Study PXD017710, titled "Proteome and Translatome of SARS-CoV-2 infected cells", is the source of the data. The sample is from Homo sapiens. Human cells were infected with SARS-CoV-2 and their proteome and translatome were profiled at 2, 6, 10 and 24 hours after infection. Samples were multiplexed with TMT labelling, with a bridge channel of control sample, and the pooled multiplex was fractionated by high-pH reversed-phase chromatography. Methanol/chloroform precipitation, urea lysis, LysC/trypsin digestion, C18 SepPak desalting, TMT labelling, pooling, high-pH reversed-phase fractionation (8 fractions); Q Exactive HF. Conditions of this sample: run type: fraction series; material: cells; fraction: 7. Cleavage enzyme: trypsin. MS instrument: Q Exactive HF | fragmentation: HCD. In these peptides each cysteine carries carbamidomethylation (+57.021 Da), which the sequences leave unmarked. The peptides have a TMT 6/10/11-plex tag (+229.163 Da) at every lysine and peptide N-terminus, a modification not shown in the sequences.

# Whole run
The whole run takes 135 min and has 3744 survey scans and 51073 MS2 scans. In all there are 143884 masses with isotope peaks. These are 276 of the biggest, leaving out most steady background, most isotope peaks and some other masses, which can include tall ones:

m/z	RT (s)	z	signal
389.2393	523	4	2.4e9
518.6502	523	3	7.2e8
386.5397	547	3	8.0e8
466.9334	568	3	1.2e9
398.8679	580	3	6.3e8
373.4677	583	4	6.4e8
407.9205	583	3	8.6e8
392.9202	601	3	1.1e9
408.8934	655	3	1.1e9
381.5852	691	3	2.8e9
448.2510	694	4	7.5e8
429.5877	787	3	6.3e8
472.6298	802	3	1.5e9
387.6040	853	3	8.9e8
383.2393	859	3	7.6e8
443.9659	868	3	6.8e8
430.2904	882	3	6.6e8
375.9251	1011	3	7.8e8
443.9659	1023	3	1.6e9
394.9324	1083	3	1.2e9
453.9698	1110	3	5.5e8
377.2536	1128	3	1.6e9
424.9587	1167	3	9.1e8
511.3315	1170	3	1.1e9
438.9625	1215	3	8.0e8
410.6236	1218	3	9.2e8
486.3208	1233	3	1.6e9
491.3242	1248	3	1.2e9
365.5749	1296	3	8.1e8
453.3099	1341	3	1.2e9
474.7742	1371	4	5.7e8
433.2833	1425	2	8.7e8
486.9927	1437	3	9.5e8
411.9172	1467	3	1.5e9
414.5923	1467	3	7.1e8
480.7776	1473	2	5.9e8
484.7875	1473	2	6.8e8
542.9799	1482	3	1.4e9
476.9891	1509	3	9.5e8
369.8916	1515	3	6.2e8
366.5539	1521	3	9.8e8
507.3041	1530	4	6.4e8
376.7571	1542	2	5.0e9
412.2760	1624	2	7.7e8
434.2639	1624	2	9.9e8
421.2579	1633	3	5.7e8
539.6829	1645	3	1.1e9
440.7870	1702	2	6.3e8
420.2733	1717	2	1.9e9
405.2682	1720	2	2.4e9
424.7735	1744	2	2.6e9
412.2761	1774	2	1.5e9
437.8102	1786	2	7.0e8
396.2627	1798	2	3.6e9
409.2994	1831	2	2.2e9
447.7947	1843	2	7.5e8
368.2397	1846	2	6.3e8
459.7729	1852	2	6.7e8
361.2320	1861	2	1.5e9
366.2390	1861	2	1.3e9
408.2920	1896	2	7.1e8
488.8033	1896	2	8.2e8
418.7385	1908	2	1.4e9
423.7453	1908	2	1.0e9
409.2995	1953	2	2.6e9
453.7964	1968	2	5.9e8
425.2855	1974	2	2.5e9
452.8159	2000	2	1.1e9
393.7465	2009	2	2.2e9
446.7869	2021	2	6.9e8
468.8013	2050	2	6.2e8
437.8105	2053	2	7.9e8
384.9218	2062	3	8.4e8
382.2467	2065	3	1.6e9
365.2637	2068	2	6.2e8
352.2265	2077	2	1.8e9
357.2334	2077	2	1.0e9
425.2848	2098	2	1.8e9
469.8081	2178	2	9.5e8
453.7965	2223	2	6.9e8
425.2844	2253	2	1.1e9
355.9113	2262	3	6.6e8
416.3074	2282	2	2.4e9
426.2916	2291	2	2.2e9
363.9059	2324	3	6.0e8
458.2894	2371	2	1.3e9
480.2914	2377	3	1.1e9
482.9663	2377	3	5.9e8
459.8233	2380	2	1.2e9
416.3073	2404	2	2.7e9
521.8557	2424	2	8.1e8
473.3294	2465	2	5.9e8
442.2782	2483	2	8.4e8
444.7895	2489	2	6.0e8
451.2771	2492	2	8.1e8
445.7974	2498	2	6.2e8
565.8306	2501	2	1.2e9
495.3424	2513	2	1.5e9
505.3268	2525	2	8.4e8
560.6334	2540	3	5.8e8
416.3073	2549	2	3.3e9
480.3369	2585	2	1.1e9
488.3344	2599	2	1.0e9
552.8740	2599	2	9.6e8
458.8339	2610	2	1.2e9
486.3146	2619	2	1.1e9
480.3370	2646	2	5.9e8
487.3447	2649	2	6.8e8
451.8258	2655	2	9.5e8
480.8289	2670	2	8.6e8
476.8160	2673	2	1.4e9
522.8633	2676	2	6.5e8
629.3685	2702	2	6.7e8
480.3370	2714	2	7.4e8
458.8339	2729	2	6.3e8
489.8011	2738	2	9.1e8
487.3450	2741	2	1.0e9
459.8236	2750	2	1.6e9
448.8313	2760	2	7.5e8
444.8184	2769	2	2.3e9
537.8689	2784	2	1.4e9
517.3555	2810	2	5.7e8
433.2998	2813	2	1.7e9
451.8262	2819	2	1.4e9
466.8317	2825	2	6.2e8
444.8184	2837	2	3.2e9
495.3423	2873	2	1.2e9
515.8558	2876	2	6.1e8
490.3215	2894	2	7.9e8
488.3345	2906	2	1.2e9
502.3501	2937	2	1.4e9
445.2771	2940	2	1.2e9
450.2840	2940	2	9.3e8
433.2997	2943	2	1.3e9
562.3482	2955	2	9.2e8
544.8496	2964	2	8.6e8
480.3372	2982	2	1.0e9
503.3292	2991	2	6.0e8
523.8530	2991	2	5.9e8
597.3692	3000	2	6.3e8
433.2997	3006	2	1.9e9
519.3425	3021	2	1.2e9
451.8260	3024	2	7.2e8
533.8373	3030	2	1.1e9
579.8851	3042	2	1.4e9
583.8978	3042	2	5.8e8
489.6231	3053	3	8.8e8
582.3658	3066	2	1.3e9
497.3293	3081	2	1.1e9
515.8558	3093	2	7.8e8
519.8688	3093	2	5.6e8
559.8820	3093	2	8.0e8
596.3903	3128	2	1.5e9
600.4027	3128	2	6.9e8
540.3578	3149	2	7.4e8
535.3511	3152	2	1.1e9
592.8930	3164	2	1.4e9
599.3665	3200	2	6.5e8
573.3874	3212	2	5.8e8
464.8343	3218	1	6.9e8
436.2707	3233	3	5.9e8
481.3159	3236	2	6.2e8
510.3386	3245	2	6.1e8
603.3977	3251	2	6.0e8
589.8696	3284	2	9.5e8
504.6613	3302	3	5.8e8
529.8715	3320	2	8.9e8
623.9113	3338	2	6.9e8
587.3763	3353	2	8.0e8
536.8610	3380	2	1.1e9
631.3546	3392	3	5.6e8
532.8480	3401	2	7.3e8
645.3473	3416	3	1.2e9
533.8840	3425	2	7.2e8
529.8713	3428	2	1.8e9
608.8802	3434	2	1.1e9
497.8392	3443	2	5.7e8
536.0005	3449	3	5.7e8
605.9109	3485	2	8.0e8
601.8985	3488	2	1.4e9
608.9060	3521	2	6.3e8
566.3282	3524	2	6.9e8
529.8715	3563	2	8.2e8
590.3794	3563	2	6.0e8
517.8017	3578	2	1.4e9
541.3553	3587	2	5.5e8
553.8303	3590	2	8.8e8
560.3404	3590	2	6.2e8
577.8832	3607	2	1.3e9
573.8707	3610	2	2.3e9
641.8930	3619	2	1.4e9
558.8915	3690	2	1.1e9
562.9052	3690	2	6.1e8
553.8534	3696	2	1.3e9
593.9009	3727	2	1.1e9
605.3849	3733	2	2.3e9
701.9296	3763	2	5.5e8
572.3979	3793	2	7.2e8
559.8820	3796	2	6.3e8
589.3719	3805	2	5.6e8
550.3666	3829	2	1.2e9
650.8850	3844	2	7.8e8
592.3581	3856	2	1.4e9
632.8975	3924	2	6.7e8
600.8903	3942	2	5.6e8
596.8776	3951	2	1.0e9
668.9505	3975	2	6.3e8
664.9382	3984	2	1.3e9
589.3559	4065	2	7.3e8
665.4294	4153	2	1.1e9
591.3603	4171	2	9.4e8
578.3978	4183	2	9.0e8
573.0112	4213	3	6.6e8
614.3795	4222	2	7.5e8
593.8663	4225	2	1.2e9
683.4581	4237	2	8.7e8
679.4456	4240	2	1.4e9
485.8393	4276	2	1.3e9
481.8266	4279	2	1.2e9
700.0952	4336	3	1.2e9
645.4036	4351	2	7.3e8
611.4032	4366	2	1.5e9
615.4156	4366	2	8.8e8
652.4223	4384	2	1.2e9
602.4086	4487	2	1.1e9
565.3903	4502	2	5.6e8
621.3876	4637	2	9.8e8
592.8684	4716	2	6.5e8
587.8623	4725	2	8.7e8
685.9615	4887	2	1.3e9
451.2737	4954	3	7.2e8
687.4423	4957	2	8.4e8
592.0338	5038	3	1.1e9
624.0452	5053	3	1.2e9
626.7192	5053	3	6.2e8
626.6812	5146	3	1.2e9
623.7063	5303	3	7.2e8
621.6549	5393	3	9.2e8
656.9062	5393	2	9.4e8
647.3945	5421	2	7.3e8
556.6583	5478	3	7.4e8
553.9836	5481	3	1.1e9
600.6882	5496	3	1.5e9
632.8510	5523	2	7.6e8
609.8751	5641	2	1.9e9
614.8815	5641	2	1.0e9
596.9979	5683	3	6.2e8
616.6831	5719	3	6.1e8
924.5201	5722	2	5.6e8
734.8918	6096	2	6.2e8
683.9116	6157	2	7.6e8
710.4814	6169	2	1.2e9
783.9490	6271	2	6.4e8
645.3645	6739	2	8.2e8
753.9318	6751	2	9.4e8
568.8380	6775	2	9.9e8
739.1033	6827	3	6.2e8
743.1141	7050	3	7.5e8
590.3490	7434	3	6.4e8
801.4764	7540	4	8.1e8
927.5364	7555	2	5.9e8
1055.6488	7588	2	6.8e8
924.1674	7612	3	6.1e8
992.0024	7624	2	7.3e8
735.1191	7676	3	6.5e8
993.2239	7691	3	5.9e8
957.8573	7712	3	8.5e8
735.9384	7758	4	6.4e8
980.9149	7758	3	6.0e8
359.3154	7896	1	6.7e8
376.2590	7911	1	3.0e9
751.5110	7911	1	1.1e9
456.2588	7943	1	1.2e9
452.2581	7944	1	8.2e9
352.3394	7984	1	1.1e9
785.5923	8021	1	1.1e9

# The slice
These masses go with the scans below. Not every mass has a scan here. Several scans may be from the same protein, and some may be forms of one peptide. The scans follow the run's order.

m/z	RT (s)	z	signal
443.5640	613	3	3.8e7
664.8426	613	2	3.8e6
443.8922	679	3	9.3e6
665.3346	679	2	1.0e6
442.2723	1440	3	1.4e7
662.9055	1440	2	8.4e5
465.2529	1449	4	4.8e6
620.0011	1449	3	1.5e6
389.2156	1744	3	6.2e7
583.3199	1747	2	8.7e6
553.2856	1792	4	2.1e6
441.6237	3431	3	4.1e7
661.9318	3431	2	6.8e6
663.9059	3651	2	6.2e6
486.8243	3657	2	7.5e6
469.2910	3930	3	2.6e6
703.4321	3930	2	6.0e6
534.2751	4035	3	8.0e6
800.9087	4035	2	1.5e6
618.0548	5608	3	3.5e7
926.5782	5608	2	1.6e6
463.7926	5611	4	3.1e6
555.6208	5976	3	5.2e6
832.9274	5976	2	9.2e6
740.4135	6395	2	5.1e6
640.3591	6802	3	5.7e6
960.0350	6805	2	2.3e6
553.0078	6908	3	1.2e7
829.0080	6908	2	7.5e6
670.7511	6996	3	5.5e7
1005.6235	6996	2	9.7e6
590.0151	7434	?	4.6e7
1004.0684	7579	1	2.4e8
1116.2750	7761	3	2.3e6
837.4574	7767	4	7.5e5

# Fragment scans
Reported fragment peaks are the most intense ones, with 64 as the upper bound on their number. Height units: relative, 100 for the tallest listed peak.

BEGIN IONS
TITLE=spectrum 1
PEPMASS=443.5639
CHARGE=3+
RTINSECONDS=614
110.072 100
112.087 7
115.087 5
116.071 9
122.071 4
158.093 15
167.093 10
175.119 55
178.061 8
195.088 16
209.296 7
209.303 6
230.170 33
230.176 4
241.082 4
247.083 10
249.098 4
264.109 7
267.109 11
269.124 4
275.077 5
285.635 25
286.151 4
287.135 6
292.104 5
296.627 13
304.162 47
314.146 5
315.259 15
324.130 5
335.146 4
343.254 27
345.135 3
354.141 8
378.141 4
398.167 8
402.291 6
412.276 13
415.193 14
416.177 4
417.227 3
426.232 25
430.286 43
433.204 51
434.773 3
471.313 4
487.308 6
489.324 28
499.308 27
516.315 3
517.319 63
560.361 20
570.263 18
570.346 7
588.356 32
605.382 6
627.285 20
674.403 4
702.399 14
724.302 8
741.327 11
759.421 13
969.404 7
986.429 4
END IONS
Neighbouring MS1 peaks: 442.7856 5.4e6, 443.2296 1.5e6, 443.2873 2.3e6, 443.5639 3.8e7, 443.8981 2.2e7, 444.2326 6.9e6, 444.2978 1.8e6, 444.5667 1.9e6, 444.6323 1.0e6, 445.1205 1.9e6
First choice: LSSANGHEER
How sure: 99%
Source protein: RNA-binding protein 39 (RBM39, Q14498)
Peaks accounted for: y1 = 175.119; y2 = 304.162; y3 = 433.204; y4 = 570.263; y4^2 = 285.635; y5 = 627.285; y5^2 = 314.146; y6 = 741.327; y9 = 986.429; b1 = 343.254; b2 = 430.286; b3 = 517.319; b4 = 588.356; b5 = 702.399; b6 = 759.421; y1-17 = 158.093; y2-18 = 286.151; y2-17 = 287.135; y3-18 = 415.193; y3-17 = 416.177; y6-17 = 724.302; y9-17 = 969.404; b2-18 = 412.276; b3-18 = 499.308; b4-18 = 570.346; a1 = 315.259; a2 = 402.291; a3 = 489.324; a4 = 560.361; a5 = 674.403; int(GH-28) = 167.093; int(GH) = 195.088; int(HE-18) = 249.098; int(HE) = 267.109; int(GHE) = 324.130; immonium H = 110.072; immonium R-17 = 112.087; cleaved tag = 230.170

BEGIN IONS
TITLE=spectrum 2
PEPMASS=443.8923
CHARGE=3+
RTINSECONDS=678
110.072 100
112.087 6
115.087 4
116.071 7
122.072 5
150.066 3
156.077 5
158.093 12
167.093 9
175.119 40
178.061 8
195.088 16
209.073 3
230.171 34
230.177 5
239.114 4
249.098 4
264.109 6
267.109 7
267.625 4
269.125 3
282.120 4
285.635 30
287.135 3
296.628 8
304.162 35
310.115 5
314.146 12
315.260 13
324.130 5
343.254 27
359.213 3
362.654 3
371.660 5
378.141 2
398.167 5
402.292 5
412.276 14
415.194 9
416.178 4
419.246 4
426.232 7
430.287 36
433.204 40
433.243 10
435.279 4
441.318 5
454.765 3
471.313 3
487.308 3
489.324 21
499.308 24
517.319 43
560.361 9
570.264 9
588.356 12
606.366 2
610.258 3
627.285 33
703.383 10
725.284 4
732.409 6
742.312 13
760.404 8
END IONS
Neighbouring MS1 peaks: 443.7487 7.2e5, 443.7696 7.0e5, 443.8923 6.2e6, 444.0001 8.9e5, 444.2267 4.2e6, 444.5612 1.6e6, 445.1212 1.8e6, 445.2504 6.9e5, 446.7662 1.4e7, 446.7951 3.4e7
Compared with scan 1, this peptide measures about 0.99 Da heavier. Shared peaks include scan 1's b4, y1, y2, y3, y4, y4^2, y5 and y5^2. Moved by the same mass: that scan's b5 to 703.383, b6 to 760.404, y6 to 742.312.
First choice: LSSAN[Deamidated]GHEER
How sure: 99%
Source protein: RNA-binding protein 39 (RBM39, Q14498)
Peaks accounted for: y1 = 175.119; y2 = 304.162; y3 = 433.204; y4 = 570.264; y4^2 = 285.635; y5 = 627.285; y5^2 = 314.146; y6 = 742.312; y6^2 = 371.660; b1 = 343.254; b2 = 430.287; b3 = 517.319; b4 = 588.356; b5 = 703.383; b6 = 760.404; y1-17 = 158.093; y2-17 = 287.135; y3-18 = 415.194; y3-17 = 416.178; y5-17 = 610.258; y6-17 = 725.284; y6-18^2 = 362.654; b2-18 = 412.276; b3-18 = 499.308; a1 = 315.260; a2 = 402.292; a3 = 489.324; a4 = 560.361; a6 = 732.409; int(GH-28) = 167.093; int(GH) = 195.088; int(HE-28) = 239.114; int(HE-18) = 249.098; int(HE) = 267.109; int(N[Deamidated]GH) = 310.115; int(GHE) = 324.130; immonium H = 110.072; immonium R-17 = 112.087; cleaved tag = 230.171

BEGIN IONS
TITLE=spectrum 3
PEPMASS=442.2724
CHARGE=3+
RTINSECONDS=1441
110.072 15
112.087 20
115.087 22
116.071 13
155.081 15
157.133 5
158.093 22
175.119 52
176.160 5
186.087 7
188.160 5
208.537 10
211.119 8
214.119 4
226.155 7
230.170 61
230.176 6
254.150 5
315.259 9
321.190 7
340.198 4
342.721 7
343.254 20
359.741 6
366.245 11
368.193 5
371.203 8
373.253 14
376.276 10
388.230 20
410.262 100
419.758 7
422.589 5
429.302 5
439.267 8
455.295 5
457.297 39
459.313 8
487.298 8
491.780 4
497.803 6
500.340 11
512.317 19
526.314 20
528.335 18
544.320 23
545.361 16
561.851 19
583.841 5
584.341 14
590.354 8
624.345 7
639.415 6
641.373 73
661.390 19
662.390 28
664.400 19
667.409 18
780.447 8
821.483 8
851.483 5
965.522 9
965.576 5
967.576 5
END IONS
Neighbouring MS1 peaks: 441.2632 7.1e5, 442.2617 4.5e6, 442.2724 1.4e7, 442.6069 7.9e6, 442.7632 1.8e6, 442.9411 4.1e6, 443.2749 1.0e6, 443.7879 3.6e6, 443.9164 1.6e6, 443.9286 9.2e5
First choice: LNARPGVGGVR
How sure: 99%
Source protein: Polymerase delta-interacting protein 3 (POLDIP3, Q9BY77)
Peaks accounted for: y1 = 175.119; y4 = 388.230; y5 = 487.298; y6 = 544.320; y7 = 641.373; y7^2 = 321.190; y10^2 = 491.780; b1 = 343.254; b2 = 457.297; b3 = 528.335; b4^2 = 342.721; b6^2 = 419.758; b8^2 = 497.803; b9^2 = 526.314; y1-17 = 158.093; y4-17 = 371.203; y7-17 = 624.345; y8-17 = 780.447; y9-17 = 851.483; y10-17 = 965.522; b4-17 = 667.409; b6-17 = 821.483; a1 = 315.259; a2 = 429.302; a3 = 500.340; int(PG) = 155.081; int(NA) = 186.087; int(GVG) = 214.119; int(PGV) = 254.150; int(PGVGG) = 368.193; immonium R-17 = 112.087; cleaved tag = 230.170

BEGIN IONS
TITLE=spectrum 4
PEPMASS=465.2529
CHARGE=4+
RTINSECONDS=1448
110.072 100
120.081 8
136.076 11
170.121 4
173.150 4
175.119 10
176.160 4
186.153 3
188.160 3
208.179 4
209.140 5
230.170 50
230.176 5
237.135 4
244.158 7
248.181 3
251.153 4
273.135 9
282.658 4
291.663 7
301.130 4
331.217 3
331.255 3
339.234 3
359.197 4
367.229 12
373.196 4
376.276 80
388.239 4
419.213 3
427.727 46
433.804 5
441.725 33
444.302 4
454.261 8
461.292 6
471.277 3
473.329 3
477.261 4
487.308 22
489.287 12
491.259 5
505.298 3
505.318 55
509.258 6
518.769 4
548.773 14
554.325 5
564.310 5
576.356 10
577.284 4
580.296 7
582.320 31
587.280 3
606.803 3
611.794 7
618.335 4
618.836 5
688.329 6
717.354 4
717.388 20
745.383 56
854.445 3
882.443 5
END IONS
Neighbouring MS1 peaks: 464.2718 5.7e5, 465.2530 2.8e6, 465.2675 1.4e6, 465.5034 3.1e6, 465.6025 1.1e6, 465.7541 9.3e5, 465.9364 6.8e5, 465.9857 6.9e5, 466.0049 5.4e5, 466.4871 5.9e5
First choice: HSQYHVDGSLEK
How sure: 99%
Source protein: Serine/threonine-protein phosphatase PGAM5, mitochondrial (PGAM5, Q96HS1)
Peaks accounted for: y1 = 376.276; y2 = 505.318; b1 = 367.229; b2 = 454.261; b3 = 582.320; b3^2 = 291.663; b4 = 745.383; b4^2 = 373.196; b5 = 882.443; b5^2 = 441.725; b6^2 = 491.259; b7^2 = 548.773; b8^2 = 577.284; y2-18 = 487.308; y2-18^2 = 244.158; b3-18 = 564.310; b3-18^2 = 282.658; b9-18^2 = 611.794; a1 = 339.234; a3 = 554.325; a4 = 717.388; a5 = 854.445; int(HV-28) = 209.140; int(HV) = 237.135; int(YH-28) = 273.135; int(YH) = 301.130; immonium H = 110.072; immonium Y = 136.076; cleaved tag = 230.170

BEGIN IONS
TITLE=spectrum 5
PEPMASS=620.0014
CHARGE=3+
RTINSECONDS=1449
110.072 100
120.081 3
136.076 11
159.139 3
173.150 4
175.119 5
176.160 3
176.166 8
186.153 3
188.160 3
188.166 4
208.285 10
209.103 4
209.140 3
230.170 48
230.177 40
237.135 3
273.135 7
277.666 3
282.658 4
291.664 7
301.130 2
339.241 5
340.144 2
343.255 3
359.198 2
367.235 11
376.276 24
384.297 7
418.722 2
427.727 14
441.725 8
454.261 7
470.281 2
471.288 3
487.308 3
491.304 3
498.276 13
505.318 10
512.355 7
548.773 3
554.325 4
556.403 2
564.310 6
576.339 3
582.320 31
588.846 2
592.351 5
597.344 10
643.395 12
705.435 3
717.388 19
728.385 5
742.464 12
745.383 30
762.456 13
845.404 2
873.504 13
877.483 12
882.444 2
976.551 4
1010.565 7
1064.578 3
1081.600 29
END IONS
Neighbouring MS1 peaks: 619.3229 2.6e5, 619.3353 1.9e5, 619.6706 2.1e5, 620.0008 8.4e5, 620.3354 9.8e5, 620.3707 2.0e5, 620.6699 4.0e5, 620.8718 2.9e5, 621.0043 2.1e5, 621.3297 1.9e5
The same neutral mass as scan 4, in a different charge state and at about the same time. The peaks in common include scan 4's b3, b3^2, b4, b5, b5^2, b7^2, y1 and y2.
First choice: HSQYHVDGSLEK
How sure: 99%
Source protein: Serine/threonine-protein phosphatase PGAM5, mitochondrial (PGAM5, Q96HS1)
Peaks accounted for: y1 = 376.276; y2 = 505.318; y4 = 705.435; y5 = 762.456; y6 = 877.483; y7 = 976.551; b2 = 454.261; b3 = 582.320; b3^2 = 291.664; b4 = 745.383; b5 = 882.444; b5^2 = 441.725; b7^2 = 548.773; y2-18 = 487.308; b3-18 = 564.310; b3-18^2 = 282.658; a3 = 554.325; a4 = 717.388; int(HV-28) = 209.140; int(HV) = 237.135; int(YH-28) = 273.135; int(YH) = 301.130; immonium H = 110.072; immonium Y = 136.076; cleaved tag = 230.170

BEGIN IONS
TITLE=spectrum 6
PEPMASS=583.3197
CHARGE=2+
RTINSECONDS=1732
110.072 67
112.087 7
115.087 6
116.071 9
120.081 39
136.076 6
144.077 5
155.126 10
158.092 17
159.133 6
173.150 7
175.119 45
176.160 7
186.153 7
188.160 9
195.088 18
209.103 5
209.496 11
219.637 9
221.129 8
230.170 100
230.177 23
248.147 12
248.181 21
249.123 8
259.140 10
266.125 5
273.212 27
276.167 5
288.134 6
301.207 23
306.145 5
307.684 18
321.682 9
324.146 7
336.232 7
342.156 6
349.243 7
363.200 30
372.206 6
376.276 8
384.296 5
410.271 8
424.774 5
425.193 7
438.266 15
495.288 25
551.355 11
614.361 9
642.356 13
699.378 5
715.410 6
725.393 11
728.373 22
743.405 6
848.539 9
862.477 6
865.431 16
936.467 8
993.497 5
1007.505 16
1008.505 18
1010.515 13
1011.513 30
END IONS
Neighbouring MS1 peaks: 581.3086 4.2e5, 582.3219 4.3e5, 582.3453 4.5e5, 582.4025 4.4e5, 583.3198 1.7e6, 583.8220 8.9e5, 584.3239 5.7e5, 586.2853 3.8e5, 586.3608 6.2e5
First choice: AHGFTFTR
How sure: 99%
Source protein: Pyruvate dehydrogenase E1 component subunit alpha, somatic form, mitochondrial (PDHA1, P08559)
Peaks accounted for: y1 = 175.119; y2 = 276.167; y6 = 728.373; y7 = 865.431; b1 = 301.207; b2 = 438.266; b3 = 495.288; b4 = 642.356; b4^2 = 321.682; b5 = 743.405; b5^2 = 372.206; y1-17 = 158.092; y2-17 = 259.140; b5-18 = 725.393; b5-18^2 = 363.200; a1 = 273.212; a2 = 410.271; a4 = 614.361; a5 = 715.410; int(HG) = 195.088; int(FT-28) = 221.129; int(FT) = 249.123; int(GFT-18) = 288.134; int(GFT) = 306.145; int(HGF) = 342.156; immonium H = 110.072; immonium R-17 = 112.087; immonium F = 120.081; cleaved tag = 230.170

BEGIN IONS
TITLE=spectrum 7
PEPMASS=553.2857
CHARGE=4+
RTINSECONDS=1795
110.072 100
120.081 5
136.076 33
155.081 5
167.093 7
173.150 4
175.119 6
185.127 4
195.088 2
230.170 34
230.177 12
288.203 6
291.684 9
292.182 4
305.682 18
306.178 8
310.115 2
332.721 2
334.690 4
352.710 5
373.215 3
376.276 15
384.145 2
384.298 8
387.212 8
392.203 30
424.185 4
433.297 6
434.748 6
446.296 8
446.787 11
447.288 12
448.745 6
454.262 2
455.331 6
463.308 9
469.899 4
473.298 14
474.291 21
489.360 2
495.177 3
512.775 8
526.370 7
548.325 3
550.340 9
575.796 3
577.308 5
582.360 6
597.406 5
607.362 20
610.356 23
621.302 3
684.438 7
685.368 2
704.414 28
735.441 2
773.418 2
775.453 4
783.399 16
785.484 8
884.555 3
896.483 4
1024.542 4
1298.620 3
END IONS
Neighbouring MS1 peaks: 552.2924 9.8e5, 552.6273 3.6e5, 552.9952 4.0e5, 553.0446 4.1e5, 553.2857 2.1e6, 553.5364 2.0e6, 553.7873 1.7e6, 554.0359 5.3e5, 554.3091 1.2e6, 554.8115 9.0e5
First choice: PFHGDIQCGGHAPGSSK
How sure: 99%
Source protein: Plexin-B2 (PLXNB2, O15031)
Peaks accounted for: y1 = 376.276; y2 = 463.308; y3 = 550.340; y4 = 607.362; y5 = 704.414; y5^2 = 352.710; y6 = 775.453; b2 = 474.291; b3^2 = 306.178; b4^2 = 334.690; b5 = 783.399; b5^2 = 392.203; b6 = 896.483; b6^2 = 448.745; b7 = 1024.542; b7^2 = 512.775; b9^2 = 621.302; b10 = 1298.620; a2 = 446.296; int(PG) = 155.081; int(HG-28) = 167.093; int(HG) = 195.088; int(HGD) = 310.115; immonium H = 110.072; immonium F = 120.081; cleaved tag = 230.170

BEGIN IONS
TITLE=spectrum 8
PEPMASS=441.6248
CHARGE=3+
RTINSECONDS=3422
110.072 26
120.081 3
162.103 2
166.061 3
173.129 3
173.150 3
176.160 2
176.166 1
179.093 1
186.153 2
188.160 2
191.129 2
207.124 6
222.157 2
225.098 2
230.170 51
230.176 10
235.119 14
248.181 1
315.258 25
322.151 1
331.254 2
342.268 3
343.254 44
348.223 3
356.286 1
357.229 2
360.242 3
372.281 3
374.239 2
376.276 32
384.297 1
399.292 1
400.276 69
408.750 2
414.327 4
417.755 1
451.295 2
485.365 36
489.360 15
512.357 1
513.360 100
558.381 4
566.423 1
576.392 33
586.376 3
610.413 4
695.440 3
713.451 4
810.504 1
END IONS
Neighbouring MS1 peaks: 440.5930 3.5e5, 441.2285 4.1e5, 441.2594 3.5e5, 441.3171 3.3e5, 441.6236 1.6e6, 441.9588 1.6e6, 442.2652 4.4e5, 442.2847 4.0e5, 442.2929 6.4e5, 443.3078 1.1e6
First choice: IGLPHSIK
How sure: 99%
Source protein: RNA-binding protein 39 (RBM39, Q14498)
Peaks accounted for: y1 = 376.276; y2 = 489.360; y3 = 576.392; y4 = 713.451; y4^2 = 357.229; y5 = 810.504; b1 = 343.254; b2 = 400.276; b3 = 513.360; b4 = 610.413; b5^2 = 374.239; b6^2 = 417.755; y3-18 = 558.381; y4-18 = 695.440; y4-18^2 = 348.223; b6-18^2 = 408.750; a1 = 315.258; a2 = 372.281; a3 = 485.365; int(PH-28) = 207.124; int(HS) = 225.098; int(PH) = 235.119; int(PHS) = 322.151; immonium H = 110.072; cleaved tag = 230.170

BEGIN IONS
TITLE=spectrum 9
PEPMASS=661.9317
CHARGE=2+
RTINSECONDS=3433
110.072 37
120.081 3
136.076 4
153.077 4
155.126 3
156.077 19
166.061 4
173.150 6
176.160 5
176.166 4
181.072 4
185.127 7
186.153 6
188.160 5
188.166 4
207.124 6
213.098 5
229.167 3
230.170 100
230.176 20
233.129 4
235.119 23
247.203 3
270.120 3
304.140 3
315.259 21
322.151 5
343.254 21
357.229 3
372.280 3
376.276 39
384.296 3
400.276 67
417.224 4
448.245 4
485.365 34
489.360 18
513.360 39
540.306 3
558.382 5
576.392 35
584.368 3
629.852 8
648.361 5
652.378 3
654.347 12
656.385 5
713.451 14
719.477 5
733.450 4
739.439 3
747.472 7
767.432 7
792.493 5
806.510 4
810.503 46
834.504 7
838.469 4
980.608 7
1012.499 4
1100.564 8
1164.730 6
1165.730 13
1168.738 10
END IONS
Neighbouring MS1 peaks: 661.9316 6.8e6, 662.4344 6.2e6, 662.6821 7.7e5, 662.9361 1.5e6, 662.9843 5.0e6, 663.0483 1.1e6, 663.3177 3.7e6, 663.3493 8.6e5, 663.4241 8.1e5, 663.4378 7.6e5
The same neutral mass as scan 8, at another charge and at about the same time. Recurring here: that scan's b2, b3, y1, y2, y3, y4, y4^2 and y5.
First choice: IGLPHSIK
How sure: 99%
Source protein: RNA-binding protein 39 (RBM39, Q14498)
Peaks accounted for: y1 = 376.276; y2 = 489.360; y3 = 576.392; y4 = 713.451; y4^2 = 357.229; y5 = 810.503; y7 = 980.608; b1 = 343.254; b2 = 400.276; b3 = 513.360; b5 = 747.472; b6 = 834.504; y3-18 = 558.382; y5-18 = 792.493; a1 = 315.259; a2 = 372.280; a3 = 485.365; a5 = 719.477; a6 = 806.510; int(PH-28) = 207.124; int(PH) = 235.119; int(PHS-18) = 304.140; int(PHS) = 322.151; immonium H = 110.072; cleaved tag = 230.170

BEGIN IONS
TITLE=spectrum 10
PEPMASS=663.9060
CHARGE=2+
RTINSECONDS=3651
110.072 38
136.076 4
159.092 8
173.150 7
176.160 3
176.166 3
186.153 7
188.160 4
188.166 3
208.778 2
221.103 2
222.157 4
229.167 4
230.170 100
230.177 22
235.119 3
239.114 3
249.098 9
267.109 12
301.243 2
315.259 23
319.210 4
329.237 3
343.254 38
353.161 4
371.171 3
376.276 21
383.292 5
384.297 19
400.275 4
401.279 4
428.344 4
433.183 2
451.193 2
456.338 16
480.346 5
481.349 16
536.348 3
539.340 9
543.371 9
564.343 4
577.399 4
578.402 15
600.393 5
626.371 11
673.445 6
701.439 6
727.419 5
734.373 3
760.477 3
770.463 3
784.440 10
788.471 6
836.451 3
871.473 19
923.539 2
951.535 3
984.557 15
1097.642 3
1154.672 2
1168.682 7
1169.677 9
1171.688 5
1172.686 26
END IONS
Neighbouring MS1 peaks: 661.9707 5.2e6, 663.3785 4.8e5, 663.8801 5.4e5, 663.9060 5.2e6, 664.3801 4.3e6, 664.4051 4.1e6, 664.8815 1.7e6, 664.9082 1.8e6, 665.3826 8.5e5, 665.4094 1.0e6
First choice: LLTGSSYK
How sure: 55%
Lower-ranked matches: another sequence or form - 45%
Source protein: CB1 cannabinoid receptor-interacting protein 1 (CNRIP1, Q96F85), if the peptide is right
Peaks accounted for: y1 = 376.276; y2 = 539.340; y3 = 626.371; y6 = 871.473; y7 = 984.557; b1 = 343.254; b2 = 456.338; b5 = 701.439; b6 = 788.471; b7 = 951.535; b6-18 = 770.463; a1 = 315.259; a2 = 428.344; a5 = 673.445; a6 = 760.477; a7 = 923.539; immonium Y = 136.076; cleaved tag = 230.170

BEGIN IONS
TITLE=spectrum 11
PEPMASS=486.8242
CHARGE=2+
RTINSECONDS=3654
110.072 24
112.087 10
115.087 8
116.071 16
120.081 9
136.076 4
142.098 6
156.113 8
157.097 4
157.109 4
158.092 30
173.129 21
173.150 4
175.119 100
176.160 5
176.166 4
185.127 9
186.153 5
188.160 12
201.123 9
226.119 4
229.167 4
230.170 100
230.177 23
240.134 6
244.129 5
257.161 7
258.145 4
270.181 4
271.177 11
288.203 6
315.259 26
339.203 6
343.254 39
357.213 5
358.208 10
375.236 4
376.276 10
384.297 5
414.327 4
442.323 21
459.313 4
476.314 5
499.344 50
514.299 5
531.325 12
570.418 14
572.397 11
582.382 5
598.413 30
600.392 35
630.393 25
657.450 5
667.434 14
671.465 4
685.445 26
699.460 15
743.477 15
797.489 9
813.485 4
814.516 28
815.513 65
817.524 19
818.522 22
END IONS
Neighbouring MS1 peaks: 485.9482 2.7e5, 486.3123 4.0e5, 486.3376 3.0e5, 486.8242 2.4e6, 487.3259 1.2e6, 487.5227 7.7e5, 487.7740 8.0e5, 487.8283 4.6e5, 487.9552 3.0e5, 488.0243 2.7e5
First choice: LVGVSLR
How sure: 99%
Source protein: Tyrosine-protein kinase receptor TYRO3 (TYRO3, Q06418)
Peaks accounted for: y1 = 175.119; y2 = 288.203; y3 = 375.236; y5 = 531.325; y6 = 630.393; b1 = 343.254; b2 = 442.323; b3 = 499.344; b4 = 598.413; b5 = 685.445; y1-18 = 157.109; y1-17 = 158.092; y2-17 = 271.177; y3-17 = 358.208; y5-17 = 514.299; y5-18^2 = 257.161; b5-18 = 667.434; a1 = 315.259; a2 = 414.327; a4 = 570.418; a5 = 657.450; int(VG) = 157.097; int(SL-28) = 173.129; int(SL) = 201.123; int(GVS-18) = 226.119; int(GVS) = 244.129; int(GVSL) = 357.213; immonium R-17 = 112.087; cleaved tag = 230.170

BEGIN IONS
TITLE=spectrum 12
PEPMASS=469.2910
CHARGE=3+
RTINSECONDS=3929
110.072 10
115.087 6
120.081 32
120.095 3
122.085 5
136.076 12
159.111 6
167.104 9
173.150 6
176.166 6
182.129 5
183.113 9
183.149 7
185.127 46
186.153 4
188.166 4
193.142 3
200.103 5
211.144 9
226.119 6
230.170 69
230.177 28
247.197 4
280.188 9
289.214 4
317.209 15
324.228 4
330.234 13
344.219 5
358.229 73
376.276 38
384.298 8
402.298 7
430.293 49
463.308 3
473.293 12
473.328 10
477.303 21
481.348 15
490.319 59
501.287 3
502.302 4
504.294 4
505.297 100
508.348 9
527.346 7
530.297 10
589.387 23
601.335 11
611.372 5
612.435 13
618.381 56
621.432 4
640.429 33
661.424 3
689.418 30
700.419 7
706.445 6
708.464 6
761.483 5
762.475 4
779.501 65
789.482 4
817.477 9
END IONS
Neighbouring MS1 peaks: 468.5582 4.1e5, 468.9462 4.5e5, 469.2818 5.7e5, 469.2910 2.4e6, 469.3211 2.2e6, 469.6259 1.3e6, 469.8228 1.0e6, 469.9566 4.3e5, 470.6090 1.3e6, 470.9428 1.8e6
First choice: QFLAQVNK
How sure: 99%
Source protein: 2'-5'-oligoadenylate synthase 3 (OAS3, Q9Y6K5)
Peaks accounted for: y1 = 376.276; y2 = 490.319; y3 = 589.387; b1 = 358.229; b2 = 505.297; b3 = 618.381; b4 = 689.418; b5 = 817.477; y2-17 = 473.293; y4-17 = 700.419; a1 = 330.234; a2 = 477.303; a4 = 661.424; a5 = 789.482; int(LA) = 185.127; int(AQ) = 200.103; immonium F = 120.081; cleaved tag = 230.170

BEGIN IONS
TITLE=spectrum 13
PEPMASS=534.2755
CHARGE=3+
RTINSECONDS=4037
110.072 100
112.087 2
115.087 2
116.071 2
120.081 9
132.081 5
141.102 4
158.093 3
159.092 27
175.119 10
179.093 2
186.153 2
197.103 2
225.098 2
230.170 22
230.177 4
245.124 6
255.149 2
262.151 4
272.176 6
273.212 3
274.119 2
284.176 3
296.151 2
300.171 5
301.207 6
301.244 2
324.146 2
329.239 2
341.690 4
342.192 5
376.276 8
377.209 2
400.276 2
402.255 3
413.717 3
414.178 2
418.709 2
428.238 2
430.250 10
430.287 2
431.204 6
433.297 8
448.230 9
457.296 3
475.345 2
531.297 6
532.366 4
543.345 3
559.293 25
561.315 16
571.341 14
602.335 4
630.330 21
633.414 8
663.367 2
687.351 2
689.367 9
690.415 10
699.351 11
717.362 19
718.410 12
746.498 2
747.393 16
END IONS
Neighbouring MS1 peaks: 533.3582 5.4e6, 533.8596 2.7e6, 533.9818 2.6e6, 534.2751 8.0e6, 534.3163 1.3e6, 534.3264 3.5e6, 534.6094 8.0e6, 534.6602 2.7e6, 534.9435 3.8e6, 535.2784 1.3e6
First choice: AEEASHWLWSR
How sure: 99%
Source protein: Plexin-B2 (PLXNB2, O15031)
Peaks accounted for: y1 = 175.119; y2 = 262.151; y3 = 448.230; y4 = 561.315; y5 = 747.393; b1 = 301.207; b2 = 430.250; b3 = 559.293; b4 = 630.330; b5 = 717.362; y1-17 = 158.093; y2-17 = 245.124; y3-17 = 431.204; b5-18 = 699.351; b6-18^2 = 418.709; a1 = 273.212; a2 = 402.255; a3 = 531.297; a4 = 602.335; a5 = 689.367; int(SH-28) = 197.103; int(SH) = 225.098; int(WL-28) = 272.176; int(WS) = 274.119; int(HW-28) = 296.151; int(WL) = 300.171; int(HW) = 324.146; immonium H = 110.072; immonium R-17 = 112.087; immonium W = 159.092; cleaved tag = 230.170

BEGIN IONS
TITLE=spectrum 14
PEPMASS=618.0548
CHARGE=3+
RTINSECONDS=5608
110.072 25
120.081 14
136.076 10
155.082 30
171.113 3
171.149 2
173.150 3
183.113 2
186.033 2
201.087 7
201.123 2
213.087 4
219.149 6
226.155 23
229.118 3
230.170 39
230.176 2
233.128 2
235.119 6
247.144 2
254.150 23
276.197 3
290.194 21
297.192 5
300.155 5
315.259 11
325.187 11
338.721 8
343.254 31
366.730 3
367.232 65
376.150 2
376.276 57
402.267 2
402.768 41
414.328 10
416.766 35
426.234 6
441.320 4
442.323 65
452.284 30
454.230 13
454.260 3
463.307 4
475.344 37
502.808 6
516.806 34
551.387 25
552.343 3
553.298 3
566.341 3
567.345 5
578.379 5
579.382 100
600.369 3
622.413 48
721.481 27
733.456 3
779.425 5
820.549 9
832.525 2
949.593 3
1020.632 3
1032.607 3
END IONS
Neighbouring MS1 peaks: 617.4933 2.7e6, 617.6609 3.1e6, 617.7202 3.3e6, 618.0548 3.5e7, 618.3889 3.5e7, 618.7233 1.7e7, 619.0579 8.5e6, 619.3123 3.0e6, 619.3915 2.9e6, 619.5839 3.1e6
First choice: LVHPGVAEVVFVK
How sure: 99%
Source protein: Polymerase delta-interacting protein 3 (POLDIP3, Q9BY77)
Peaks accounted for: y1 = 376.276; y2 = 475.344; y3 = 622.413; y4 = 721.481; y5 = 820.549; y6 = 949.593; y7 = 1020.632; b1 = 343.254; b2 = 442.323; b3 = 579.382; b3^2 = 290.194; b4^2 = 338.721; b5 = 733.456; b5^2 = 367.232; b6 = 832.525; b6^2 = 416.766; b7^2 = 452.284; b8 = 1032.607; b8^2 = 516.806; b9^2 = 566.341; y5-17^2 = 402.267; a1 = 315.259; a2 = 414.328; a3 = 551.387; int(PG) = 155.082; int(VA) = 171.113; int(AE) = 201.087; int(EV-28) = 201.123; int(VF-28) = 219.149; int(EV) = 229.118; int(HP) = 235.119; int(VF) = 247.144; int(PGV) = 254.150; int(VAE) = 300.155; int(PGVA) = 325.187; int(PGVAE) = 454.230; int(PGVAEV) = 553.298; immonium H = 110.072; immonium F = 120.081; cleaved tag = 230.170

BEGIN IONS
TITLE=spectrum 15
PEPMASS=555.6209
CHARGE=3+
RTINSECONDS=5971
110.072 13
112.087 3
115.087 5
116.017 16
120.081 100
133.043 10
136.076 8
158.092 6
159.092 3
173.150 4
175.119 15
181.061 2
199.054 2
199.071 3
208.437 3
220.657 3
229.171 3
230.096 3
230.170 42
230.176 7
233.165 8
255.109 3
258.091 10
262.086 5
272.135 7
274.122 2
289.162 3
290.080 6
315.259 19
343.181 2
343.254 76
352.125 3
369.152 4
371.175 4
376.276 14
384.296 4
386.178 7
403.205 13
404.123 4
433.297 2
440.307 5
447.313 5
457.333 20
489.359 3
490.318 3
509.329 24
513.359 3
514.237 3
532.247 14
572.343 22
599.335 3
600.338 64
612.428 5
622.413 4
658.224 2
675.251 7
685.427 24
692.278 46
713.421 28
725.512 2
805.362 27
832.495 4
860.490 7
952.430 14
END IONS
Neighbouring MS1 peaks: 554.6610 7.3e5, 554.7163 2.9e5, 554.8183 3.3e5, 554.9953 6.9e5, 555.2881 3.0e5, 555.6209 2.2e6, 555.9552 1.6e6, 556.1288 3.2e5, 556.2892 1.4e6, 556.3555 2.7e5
First choice: LPCIFICENNR
How sure: 99%
Source protein: Pyruvate dehydrogenase E1 component subunit alpha, somatic form, mitochondrial (PDHA1, P08559)
Peaks accounted for: y1 = 175.119; y2 = 289.162; y3 = 403.205; y4 = 532.247; y5 = 692.278; y6 = 805.362; y7 = 952.430; b1 = 343.254; b2 = 440.307; b3 = 600.338; b4 = 713.421; b5 = 860.490; y1-17 = 158.092; y2-17 = 272.135; y3-17 = 386.178; y4-18 = 514.237; y5-17 = 675.251; a1 = 315.259; a3 = 572.343; a4 = 685.427; a5 = 832.495; int(PC-28) = 230.096; int(PC) = 258.091; int(CE-28) = 262.086; int(CI) = 274.122; int(CE) = 290.080; int(PCI) = 371.175; int(CEN) = 404.123; immonium R-17 = 112.087; immonium F = 120.081; immonium C(cam) = 133.043; cleaved tag = 230.170

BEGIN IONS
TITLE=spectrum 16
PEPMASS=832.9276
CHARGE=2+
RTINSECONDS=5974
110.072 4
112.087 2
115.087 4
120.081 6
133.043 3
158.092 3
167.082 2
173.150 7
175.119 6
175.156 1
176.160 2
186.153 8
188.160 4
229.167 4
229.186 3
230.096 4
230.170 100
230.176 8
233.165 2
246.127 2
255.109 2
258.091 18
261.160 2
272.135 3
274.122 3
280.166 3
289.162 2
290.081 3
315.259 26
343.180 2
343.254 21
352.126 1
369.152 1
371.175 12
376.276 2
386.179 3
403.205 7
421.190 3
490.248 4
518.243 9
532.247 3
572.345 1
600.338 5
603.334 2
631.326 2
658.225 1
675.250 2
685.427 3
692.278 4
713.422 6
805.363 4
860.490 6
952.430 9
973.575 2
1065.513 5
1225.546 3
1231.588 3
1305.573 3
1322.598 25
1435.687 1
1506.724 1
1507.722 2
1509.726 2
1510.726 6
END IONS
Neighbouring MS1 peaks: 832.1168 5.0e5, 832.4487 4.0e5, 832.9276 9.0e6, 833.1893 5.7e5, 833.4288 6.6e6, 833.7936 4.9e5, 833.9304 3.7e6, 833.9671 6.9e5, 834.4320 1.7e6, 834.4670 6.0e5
The same neutral mass as scan 15, at another charge and at about the same time. Shared peaks include that scan's b5, y1, y2, y3, y4, y5, y6 and y7.
First choice: LPCIFICENNR
How sure: 99%
Source protein: Pyruvate dehydrogenase E1 component subunit alpha, somatic form, mitochondrial (PDHA1, P08559)
Peaks accounted for: y1 = 175.119; y2 = 289.162; y3 = 403.205; y4 = 532.247; y5 = 692.278; y6 = 805.363; y7 = 952.430; y8 = 1065.513; y9 = 1225.546; y10 = 1322.598; b1 = 343.254; b3 = 600.338; b4 = 713.422; b5 = 860.490; b6 = 973.575; y1-17 = 158.092; y2-17 = 272.135; y3-17 = 386.179; y5-17 = 675.250; y10-17 = 1305.573; a1 = 315.259; a3 = 572.345; a4 = 685.427; int(PCI) = 371.175; int(CIF) = 421.190; int(PCIF) = 518.243; int(PCIFI) = 631.326; immonium R-17 = 112.087; immonium F = 120.081; immonium C(cam) = 133.043; cleaved tag = 230.170

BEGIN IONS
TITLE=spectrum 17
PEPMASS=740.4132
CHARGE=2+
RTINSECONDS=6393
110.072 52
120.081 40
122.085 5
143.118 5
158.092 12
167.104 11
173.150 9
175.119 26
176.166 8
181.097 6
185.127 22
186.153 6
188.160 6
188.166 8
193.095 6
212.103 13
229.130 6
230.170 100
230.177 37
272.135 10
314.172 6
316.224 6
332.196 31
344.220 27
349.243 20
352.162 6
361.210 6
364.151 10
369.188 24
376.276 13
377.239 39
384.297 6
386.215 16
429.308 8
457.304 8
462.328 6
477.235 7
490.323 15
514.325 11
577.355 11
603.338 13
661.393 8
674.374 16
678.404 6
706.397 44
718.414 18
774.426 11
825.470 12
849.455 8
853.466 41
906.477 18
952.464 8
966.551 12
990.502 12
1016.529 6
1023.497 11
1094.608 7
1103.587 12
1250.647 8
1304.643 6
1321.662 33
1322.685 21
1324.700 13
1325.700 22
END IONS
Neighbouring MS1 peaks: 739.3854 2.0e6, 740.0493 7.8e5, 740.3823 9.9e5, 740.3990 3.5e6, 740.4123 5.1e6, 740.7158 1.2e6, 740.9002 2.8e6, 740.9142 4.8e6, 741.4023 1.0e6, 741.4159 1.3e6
First choice: FISEFLQPNR
How sure: 99%
Source protein: 2'-5'-oligoadenylate synthase 3 (OAS3, Q9Y6K5)
Peaks accounted for: y1 = 175.119; y3 = 386.215; y6 = 774.426; y8 = 990.502; y9 = 1103.587; b1 = 377.239; b2 = 490.323; b3 = 577.355; b4 = 706.397; b5 = 853.466; b6 = 966.551; b7 = 1094.608; y1-17 = 158.092; y2-17 = 272.135; y3-17 = 369.188; a1 = 349.243; a2 = 462.328; a4 = 678.404; a5 = 825.470; int(SEF) = 364.151; int(ISEF) = 477.235; immonium F = 120.081; cleaved tag = 230.170

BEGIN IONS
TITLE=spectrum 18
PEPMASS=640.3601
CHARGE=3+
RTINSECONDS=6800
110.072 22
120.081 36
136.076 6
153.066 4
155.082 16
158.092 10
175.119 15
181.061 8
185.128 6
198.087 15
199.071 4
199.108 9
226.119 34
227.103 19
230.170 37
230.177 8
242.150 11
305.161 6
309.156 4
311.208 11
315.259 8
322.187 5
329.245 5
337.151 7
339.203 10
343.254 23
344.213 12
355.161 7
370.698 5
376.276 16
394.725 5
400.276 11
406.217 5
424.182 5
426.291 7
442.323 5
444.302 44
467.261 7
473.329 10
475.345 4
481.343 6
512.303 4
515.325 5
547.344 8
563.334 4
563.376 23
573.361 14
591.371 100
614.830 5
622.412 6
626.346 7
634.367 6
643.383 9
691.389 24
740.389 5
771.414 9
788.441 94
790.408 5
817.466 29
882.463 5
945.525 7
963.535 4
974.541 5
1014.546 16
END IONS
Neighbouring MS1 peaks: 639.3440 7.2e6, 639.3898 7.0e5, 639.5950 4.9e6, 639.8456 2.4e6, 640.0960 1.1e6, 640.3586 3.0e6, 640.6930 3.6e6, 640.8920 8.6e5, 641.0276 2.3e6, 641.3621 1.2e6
First choice: LTFPEQSVPGALQFR
How sure: 99%
Source protein: 2'-5'-oligoadenylate synthase 3 (OAS3, Q9Y6K5)
Peaks accounted for: y1 = 175.119; y2 = 322.187; y4 = 563.334; y5 = 634.367; y6 = 691.389; y7 = 788.441; y7^2 = 394.725; y9 = 974.541; b1 = 343.254; b2 = 444.302; b3 = 591.371; b5 = 817.466; b6 = 945.525; y1-17 = 158.092; y2-17 = 305.161; y7-17 = 771.414; b2-18 = 426.291; b3-18 = 573.361; b7-18 = 1014.546; a1 = 315.259; a3 = 563.376; int(PG) = 155.082; int(AL) = 185.128; int(PE-28) = 199.108; int(PGA) = 226.119; int(PE) = 227.103; int(LQ) = 242.150; int(PEQ-18) = 337.151; int(PGAL) = 339.203; int(PEQ) = 355.161; int(PGALQ) = 467.261; immonium F = 120.081; cleaved tag = 230.170

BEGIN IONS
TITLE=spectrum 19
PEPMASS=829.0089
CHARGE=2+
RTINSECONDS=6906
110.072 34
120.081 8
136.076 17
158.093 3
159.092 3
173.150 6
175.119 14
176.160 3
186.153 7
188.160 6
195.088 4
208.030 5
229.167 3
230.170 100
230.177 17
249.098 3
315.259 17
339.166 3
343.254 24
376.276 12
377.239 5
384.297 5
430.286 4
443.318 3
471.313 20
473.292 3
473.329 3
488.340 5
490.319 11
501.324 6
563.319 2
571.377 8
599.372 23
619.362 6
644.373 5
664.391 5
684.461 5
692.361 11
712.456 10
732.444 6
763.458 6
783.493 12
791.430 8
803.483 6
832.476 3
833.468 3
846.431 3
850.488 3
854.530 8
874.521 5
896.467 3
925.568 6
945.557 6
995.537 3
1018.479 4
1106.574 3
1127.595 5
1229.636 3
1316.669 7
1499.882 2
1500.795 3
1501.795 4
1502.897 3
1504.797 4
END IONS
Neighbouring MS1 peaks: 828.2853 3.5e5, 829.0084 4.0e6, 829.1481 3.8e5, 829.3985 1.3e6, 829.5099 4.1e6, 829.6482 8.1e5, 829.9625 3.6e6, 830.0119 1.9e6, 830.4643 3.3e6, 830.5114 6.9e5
First choice: LQQIAAALENK
How sure: 99%
Source protein: Plexin-B2 (PLXNB2, O15031)
Peaks accounted for: y1 = 376.276; y2 = 490.319; y3 = 619.362; y4 = 732.444; y5 = 803.483; y6 = 874.521; y7 = 945.557; b1 = 343.254; b2 = 471.313; b3 = 599.372; b4 = 712.456; b5 = 783.493; b6 = 854.530; b7 = 925.568; y2-17 = 473.292; a1 = 315.259; a2 = 443.318; a3 = 571.377; a4 = 684.461; cleaved tag = 230.170
Probably co-isolated: LSAYVSYGGLLMR (2+), giving y1 = 175.119; b2 = 430.286; b3 = 501.324; b4 = 664.391; b5 = 763.458; b6 = 850.488; y8 = 896.467; y9 = 995.537; b9 = 1127.595; y11 = 1229.636; y12 = 1316.669

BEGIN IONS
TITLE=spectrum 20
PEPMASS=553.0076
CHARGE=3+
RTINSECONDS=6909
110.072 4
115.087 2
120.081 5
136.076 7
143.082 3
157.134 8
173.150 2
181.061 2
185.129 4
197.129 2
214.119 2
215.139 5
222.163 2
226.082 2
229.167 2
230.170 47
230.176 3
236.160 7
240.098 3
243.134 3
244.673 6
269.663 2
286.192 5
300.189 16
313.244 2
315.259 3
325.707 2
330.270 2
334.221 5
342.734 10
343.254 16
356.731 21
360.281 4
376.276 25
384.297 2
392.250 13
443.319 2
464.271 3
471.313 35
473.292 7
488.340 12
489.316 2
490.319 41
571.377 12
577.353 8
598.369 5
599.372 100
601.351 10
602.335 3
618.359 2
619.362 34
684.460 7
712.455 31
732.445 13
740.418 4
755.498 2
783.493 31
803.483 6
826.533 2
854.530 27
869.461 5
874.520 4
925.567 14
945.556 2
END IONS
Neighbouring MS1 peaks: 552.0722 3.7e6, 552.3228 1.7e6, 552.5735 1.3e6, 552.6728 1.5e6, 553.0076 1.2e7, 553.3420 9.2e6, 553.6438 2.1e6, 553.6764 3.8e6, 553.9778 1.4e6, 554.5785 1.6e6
Same neutral mass as scan 19, at another charge and at about the same time. Shared peaks include that scan's b7, y1, y2, y3, y4, y5, y6 and y7.
First choice: LQQIAAALENK
How sure: 99%
Source protein: Plexin-B2 (PLXNB2, O15031)
Peaks accounted for: y1 = 376.276; y2 = 490.319; y3 = 619.362; y4 = 732.445; y5 = 803.483; y6 = 874.520; y7 = 945.556; b1 = 343.254; b2 = 471.313; b3 = 599.372; b4 = 712.455; b5 = 783.493; b6 = 854.530; b7 = 925.567; y2-17 = 473.292; y3-18 = 601.351; y3-17 = 602.335; a1 = 315.259; a2 = 443.319; a3 = 571.377; a4 = 684.460; a5 = 755.498; a6 = 826.533; int(AA-28) = 115.087; int(AA) = 143.082; int(IA-28) = 157.134; int(IA) = 185.129; int(AAA) = 214.119; int(LE-28) = 215.139; int(LE) = 243.134; cleaved tag = 230.170

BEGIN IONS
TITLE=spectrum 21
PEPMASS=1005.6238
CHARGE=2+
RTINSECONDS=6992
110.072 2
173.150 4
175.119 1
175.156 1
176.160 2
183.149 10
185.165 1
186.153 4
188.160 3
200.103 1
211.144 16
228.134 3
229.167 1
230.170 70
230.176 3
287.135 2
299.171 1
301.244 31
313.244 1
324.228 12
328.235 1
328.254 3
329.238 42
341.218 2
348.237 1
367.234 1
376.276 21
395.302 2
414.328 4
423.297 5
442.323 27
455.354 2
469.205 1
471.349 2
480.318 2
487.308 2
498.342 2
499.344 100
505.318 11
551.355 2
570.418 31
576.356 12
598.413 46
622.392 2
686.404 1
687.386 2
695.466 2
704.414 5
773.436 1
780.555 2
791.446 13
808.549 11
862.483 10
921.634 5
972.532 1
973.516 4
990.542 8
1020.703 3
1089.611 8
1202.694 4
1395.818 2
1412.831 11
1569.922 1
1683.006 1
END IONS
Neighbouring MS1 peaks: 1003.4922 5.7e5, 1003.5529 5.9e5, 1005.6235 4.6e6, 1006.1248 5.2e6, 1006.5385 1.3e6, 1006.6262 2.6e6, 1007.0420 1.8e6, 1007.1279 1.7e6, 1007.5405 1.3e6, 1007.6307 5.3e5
First choice: VLGVPIIVQASQAEK
How sure: 99%
Source protein: RNA-binding protein 39 (RBM39, Q14498)
Peaks accounted for: y1 = 376.276; y2 = 505.318; y3 = 576.356; y4 = 704.414; y5 = 791.446; y6 = 862.483; y7 = 990.542; y8 = 1089.611; y9 = 1202.694; y11 = 1412.831; b1 = 329.238; b2 = 442.323; b3 = 499.344; b4 = 598.413; b5 = 695.466; b6 = 808.549; b7 = 921.634; b8 = 1020.703; y2-18 = 487.308; y4-18 = 686.404; y4-17 = 687.386; y5-18 = 773.436; y7-18 = 972.532; y7-17 = 973.516; a1 = 301.244; a2 = 414.328; a3 = 471.349; a4 = 570.418; a6 = 780.555; int(PI-28) = 183.149; int(QA) = 200.103; int(PI) = 211.144; int(VQ) = 228.134; int(QAS) = 287.135; int(VQA) = 299.171; int(PII) = 324.228; int(IVQ) = 341.218; int(LGVP) = 367.234; int(VPII) = 423.297; int(PIIVQ) = 551.355; int(PIIVQA) = 622.392; cleaved tag = 230.170

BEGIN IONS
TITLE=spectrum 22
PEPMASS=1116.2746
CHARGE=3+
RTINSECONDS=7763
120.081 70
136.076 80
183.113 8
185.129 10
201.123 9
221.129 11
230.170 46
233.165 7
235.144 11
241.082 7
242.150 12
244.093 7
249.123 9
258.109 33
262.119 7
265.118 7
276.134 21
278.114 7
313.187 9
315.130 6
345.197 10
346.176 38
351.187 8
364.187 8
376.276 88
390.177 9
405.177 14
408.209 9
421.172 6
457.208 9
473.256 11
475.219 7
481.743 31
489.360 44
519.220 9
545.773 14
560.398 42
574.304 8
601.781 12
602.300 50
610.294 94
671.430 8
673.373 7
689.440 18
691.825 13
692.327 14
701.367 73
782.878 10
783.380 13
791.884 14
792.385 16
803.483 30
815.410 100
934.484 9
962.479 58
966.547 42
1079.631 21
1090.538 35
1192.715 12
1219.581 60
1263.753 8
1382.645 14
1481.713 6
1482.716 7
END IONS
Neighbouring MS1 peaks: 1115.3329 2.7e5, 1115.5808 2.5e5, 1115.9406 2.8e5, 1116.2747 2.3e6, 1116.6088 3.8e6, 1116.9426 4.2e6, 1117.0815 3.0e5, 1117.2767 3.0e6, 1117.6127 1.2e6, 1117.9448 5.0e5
First choice: DQEVNFQEYVTFLGALALIYNEALK
How sure: 99%
Source protein: Protein S100-A6 (S100A6, P06703)
Peaks accounted for: y1 = 376.276; y2 = 489.360; y3 = 560.398; y4 = 689.440; y5 = 803.483; y6 = 966.547; y7 = 1079.631; y8 = 1192.715; y9 = 1263.753; b1 = 345.197; b2 = 473.256; b3 = 602.300; b4 = 701.367; b5 = 815.410; b6 = 962.479; b7 = 1090.538; b8 = 1219.581; b9 = 1382.645; b10 = 1481.713; y4-18 = 671.430; a3 = 574.304; a4 = 673.373; a6 = 934.484; int(VT-18) = 183.113; int(AL) = 185.129; int(VT) = 201.123; int(TF-28) = 221.129; int(LGA) = 242.150; int(NE) = 244.093; int(TF) = 249.123; int(QE) = 258.109; int(NF) = 262.119; int(FQ) = 276.134; int(YN) = 278.114; int(GALA) = 313.187; int(NEA) = 315.130; int(YVT-18) = 346.176; int(YVT) = 364.187; int(NFQ) = 390.177; int(FQE) = 405.177; int(QEY) = 421.172; int(NFQE) = 519.220; immonium F = 120.081; immonium Y = 136.076; cleaved tag = 230.170; b10 isotope = 1482.716

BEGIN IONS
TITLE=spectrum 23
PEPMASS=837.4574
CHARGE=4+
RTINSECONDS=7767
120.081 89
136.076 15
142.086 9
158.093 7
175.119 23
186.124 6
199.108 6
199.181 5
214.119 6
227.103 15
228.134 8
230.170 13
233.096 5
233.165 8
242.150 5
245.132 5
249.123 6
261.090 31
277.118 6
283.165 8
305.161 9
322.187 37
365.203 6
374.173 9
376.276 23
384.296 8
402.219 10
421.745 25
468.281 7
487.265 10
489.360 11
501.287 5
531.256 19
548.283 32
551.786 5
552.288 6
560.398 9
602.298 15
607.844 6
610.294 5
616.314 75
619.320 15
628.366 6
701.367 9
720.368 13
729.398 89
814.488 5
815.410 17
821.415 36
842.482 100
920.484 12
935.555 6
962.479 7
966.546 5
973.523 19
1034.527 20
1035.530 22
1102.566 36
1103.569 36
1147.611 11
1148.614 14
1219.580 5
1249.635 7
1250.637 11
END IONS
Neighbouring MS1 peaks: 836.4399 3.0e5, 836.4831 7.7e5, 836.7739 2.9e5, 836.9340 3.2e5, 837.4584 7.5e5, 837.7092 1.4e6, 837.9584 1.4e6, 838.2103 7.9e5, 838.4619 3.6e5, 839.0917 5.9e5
Same neutral mass as scan 22, at another charge and at about the same time. Recurring here: that scan's b4, b5, b6, b8, y1, y2, y3 and y6.
First choice: DQEVNFQEYVTFLGALALIYNEALK
How sure: 90%
Source protein: Protein S100-A6 (S100A6, P06703)
Peaks accounted for: y1 = 376.276; y2 = 489.360; y3 = 560.398; y6 = 966.546; b3 = 602.298; b4 = 701.367; b5 = 815.410; b6 = 962.479; b8 = 1219.580; immonium F = 120.081; immonium Y = 136.076; cleaved tag = 230.170
Probably co-isolated: GDVDILMEFLLNVTTAPEFR (3+), giving y1 = 175.119; y2 = 322.187; b2 = 402.219; b3 = 501.287; y4 = 548.283; b4 = 616.314; y5 = 619.320; y6 = 720.368; b5 = 729.398; y7 = 821.415; b6 = 842.482; y8 = 920.484; b7 = 973.523; y9 = 1034.527; b8 = 1102.566; y10 = 1147.611; b9 = 1249.635

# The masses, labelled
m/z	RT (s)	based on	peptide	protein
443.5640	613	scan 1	LSSANGHEER	RBM39
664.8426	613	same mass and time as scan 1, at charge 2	LSSANGHEER	RBM39
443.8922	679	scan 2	LSSAN[Deamidated]GHEER	RBM39
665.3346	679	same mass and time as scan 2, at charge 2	LSSAN[Deamidated]GHEER	RBM39
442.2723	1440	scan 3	LNARPGVGGVR	POLDIP3
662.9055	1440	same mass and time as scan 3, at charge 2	LNARPGVGGVR	POLDIP3
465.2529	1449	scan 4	HSQYHVDGSLEK	PGAM5
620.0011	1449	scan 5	HSQYHVDGSLEK	PGAM5
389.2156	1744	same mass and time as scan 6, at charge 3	AHGFTFTR	PDHA1
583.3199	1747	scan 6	AHGFTFTR	PDHA1
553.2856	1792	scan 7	PFHGDIQCGGHAPGSSK	PLXNB2
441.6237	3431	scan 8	IGLPHSIK	RBM39
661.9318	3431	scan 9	IGLPHSIK	RBM39
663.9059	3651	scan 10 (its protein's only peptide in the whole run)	LLTGSSYK (uncertain)	CNRIP1, if the peptide is right (rests on one peptide)
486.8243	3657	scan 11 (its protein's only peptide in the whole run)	LVGVSLR	TYRO3 (rests on one peptide)
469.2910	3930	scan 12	QFLAQVNK	OAS3
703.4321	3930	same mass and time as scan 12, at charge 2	QFLAQVNK	OAS3
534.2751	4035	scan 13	AEEASHWLWSR	PLXNB2
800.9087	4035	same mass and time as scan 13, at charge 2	AEEASHWLWSR	PLXNB2
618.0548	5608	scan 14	LVHPGVAEVVFVK	POLDIP3
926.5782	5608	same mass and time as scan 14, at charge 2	LVHPGVAEVVFVK	POLDIP3
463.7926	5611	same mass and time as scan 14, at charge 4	LVHPGVAEVVFVK	POLDIP3
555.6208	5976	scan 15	LPCIFICENNR	PDHA1
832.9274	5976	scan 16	LPCIFICENNR	PDHA1
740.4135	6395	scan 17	FISEFLQPNR	OAS3
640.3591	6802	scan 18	LTFPEQSVPGALQFR	OAS3
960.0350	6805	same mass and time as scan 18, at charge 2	LTFPEQSVPGALQFR	OAS3
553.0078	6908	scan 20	LQQIAAALENK	PLXNB2
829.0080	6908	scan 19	LQQIAAALENK	PLXNB2
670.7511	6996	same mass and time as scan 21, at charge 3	VLGVPIIVQASQAEK	RBM39
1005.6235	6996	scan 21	VLGVPIIVQASQAEK	RBM39
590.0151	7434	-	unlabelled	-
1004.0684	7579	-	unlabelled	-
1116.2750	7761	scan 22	DQEVNFQEYVTFLGALALIYNEALK	S100A6
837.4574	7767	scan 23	DQEVNFQEYVTFLGALALIYNEALK	S100A6

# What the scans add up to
- Scans 1, 2, 8, 9 and 21: 3 peptides of RNA-binding protein 39 (RBM39, Q14498). These scans cover residues 22-31, 112-119 and 218-232 of its 530 residues.
- Scans 3 and 14: 2 peptides of Polymerase delta-interacting protein 3 (POLDIP3, Q9BY77). These scans cover residues 21-31 and 311-323 of its 421 residues.
- Scans 6, 15 and 16: 2 peptides of Pyruvate dehydrogenase E1 component subunit alpha, somatic form, mitochondrial (PDHA1, P08559). These scans cover residues 120-127 and 216-226 of its 390 residues.
- Scans 7, 13, 19 and 20: 3 peptides of Plexin-B2 (PLXNB2, O15031). These scans cover residues 344-360, 504-514 and 1824-1834 of its 1838 residues.
- Scans 12, 17 and 18: 3 peptides of 2'-5'-oligoadenylate synthase 3 (OAS3, Q9Y6K5). These scans cover residues 118-132 and 758-775 of its 1087 residues.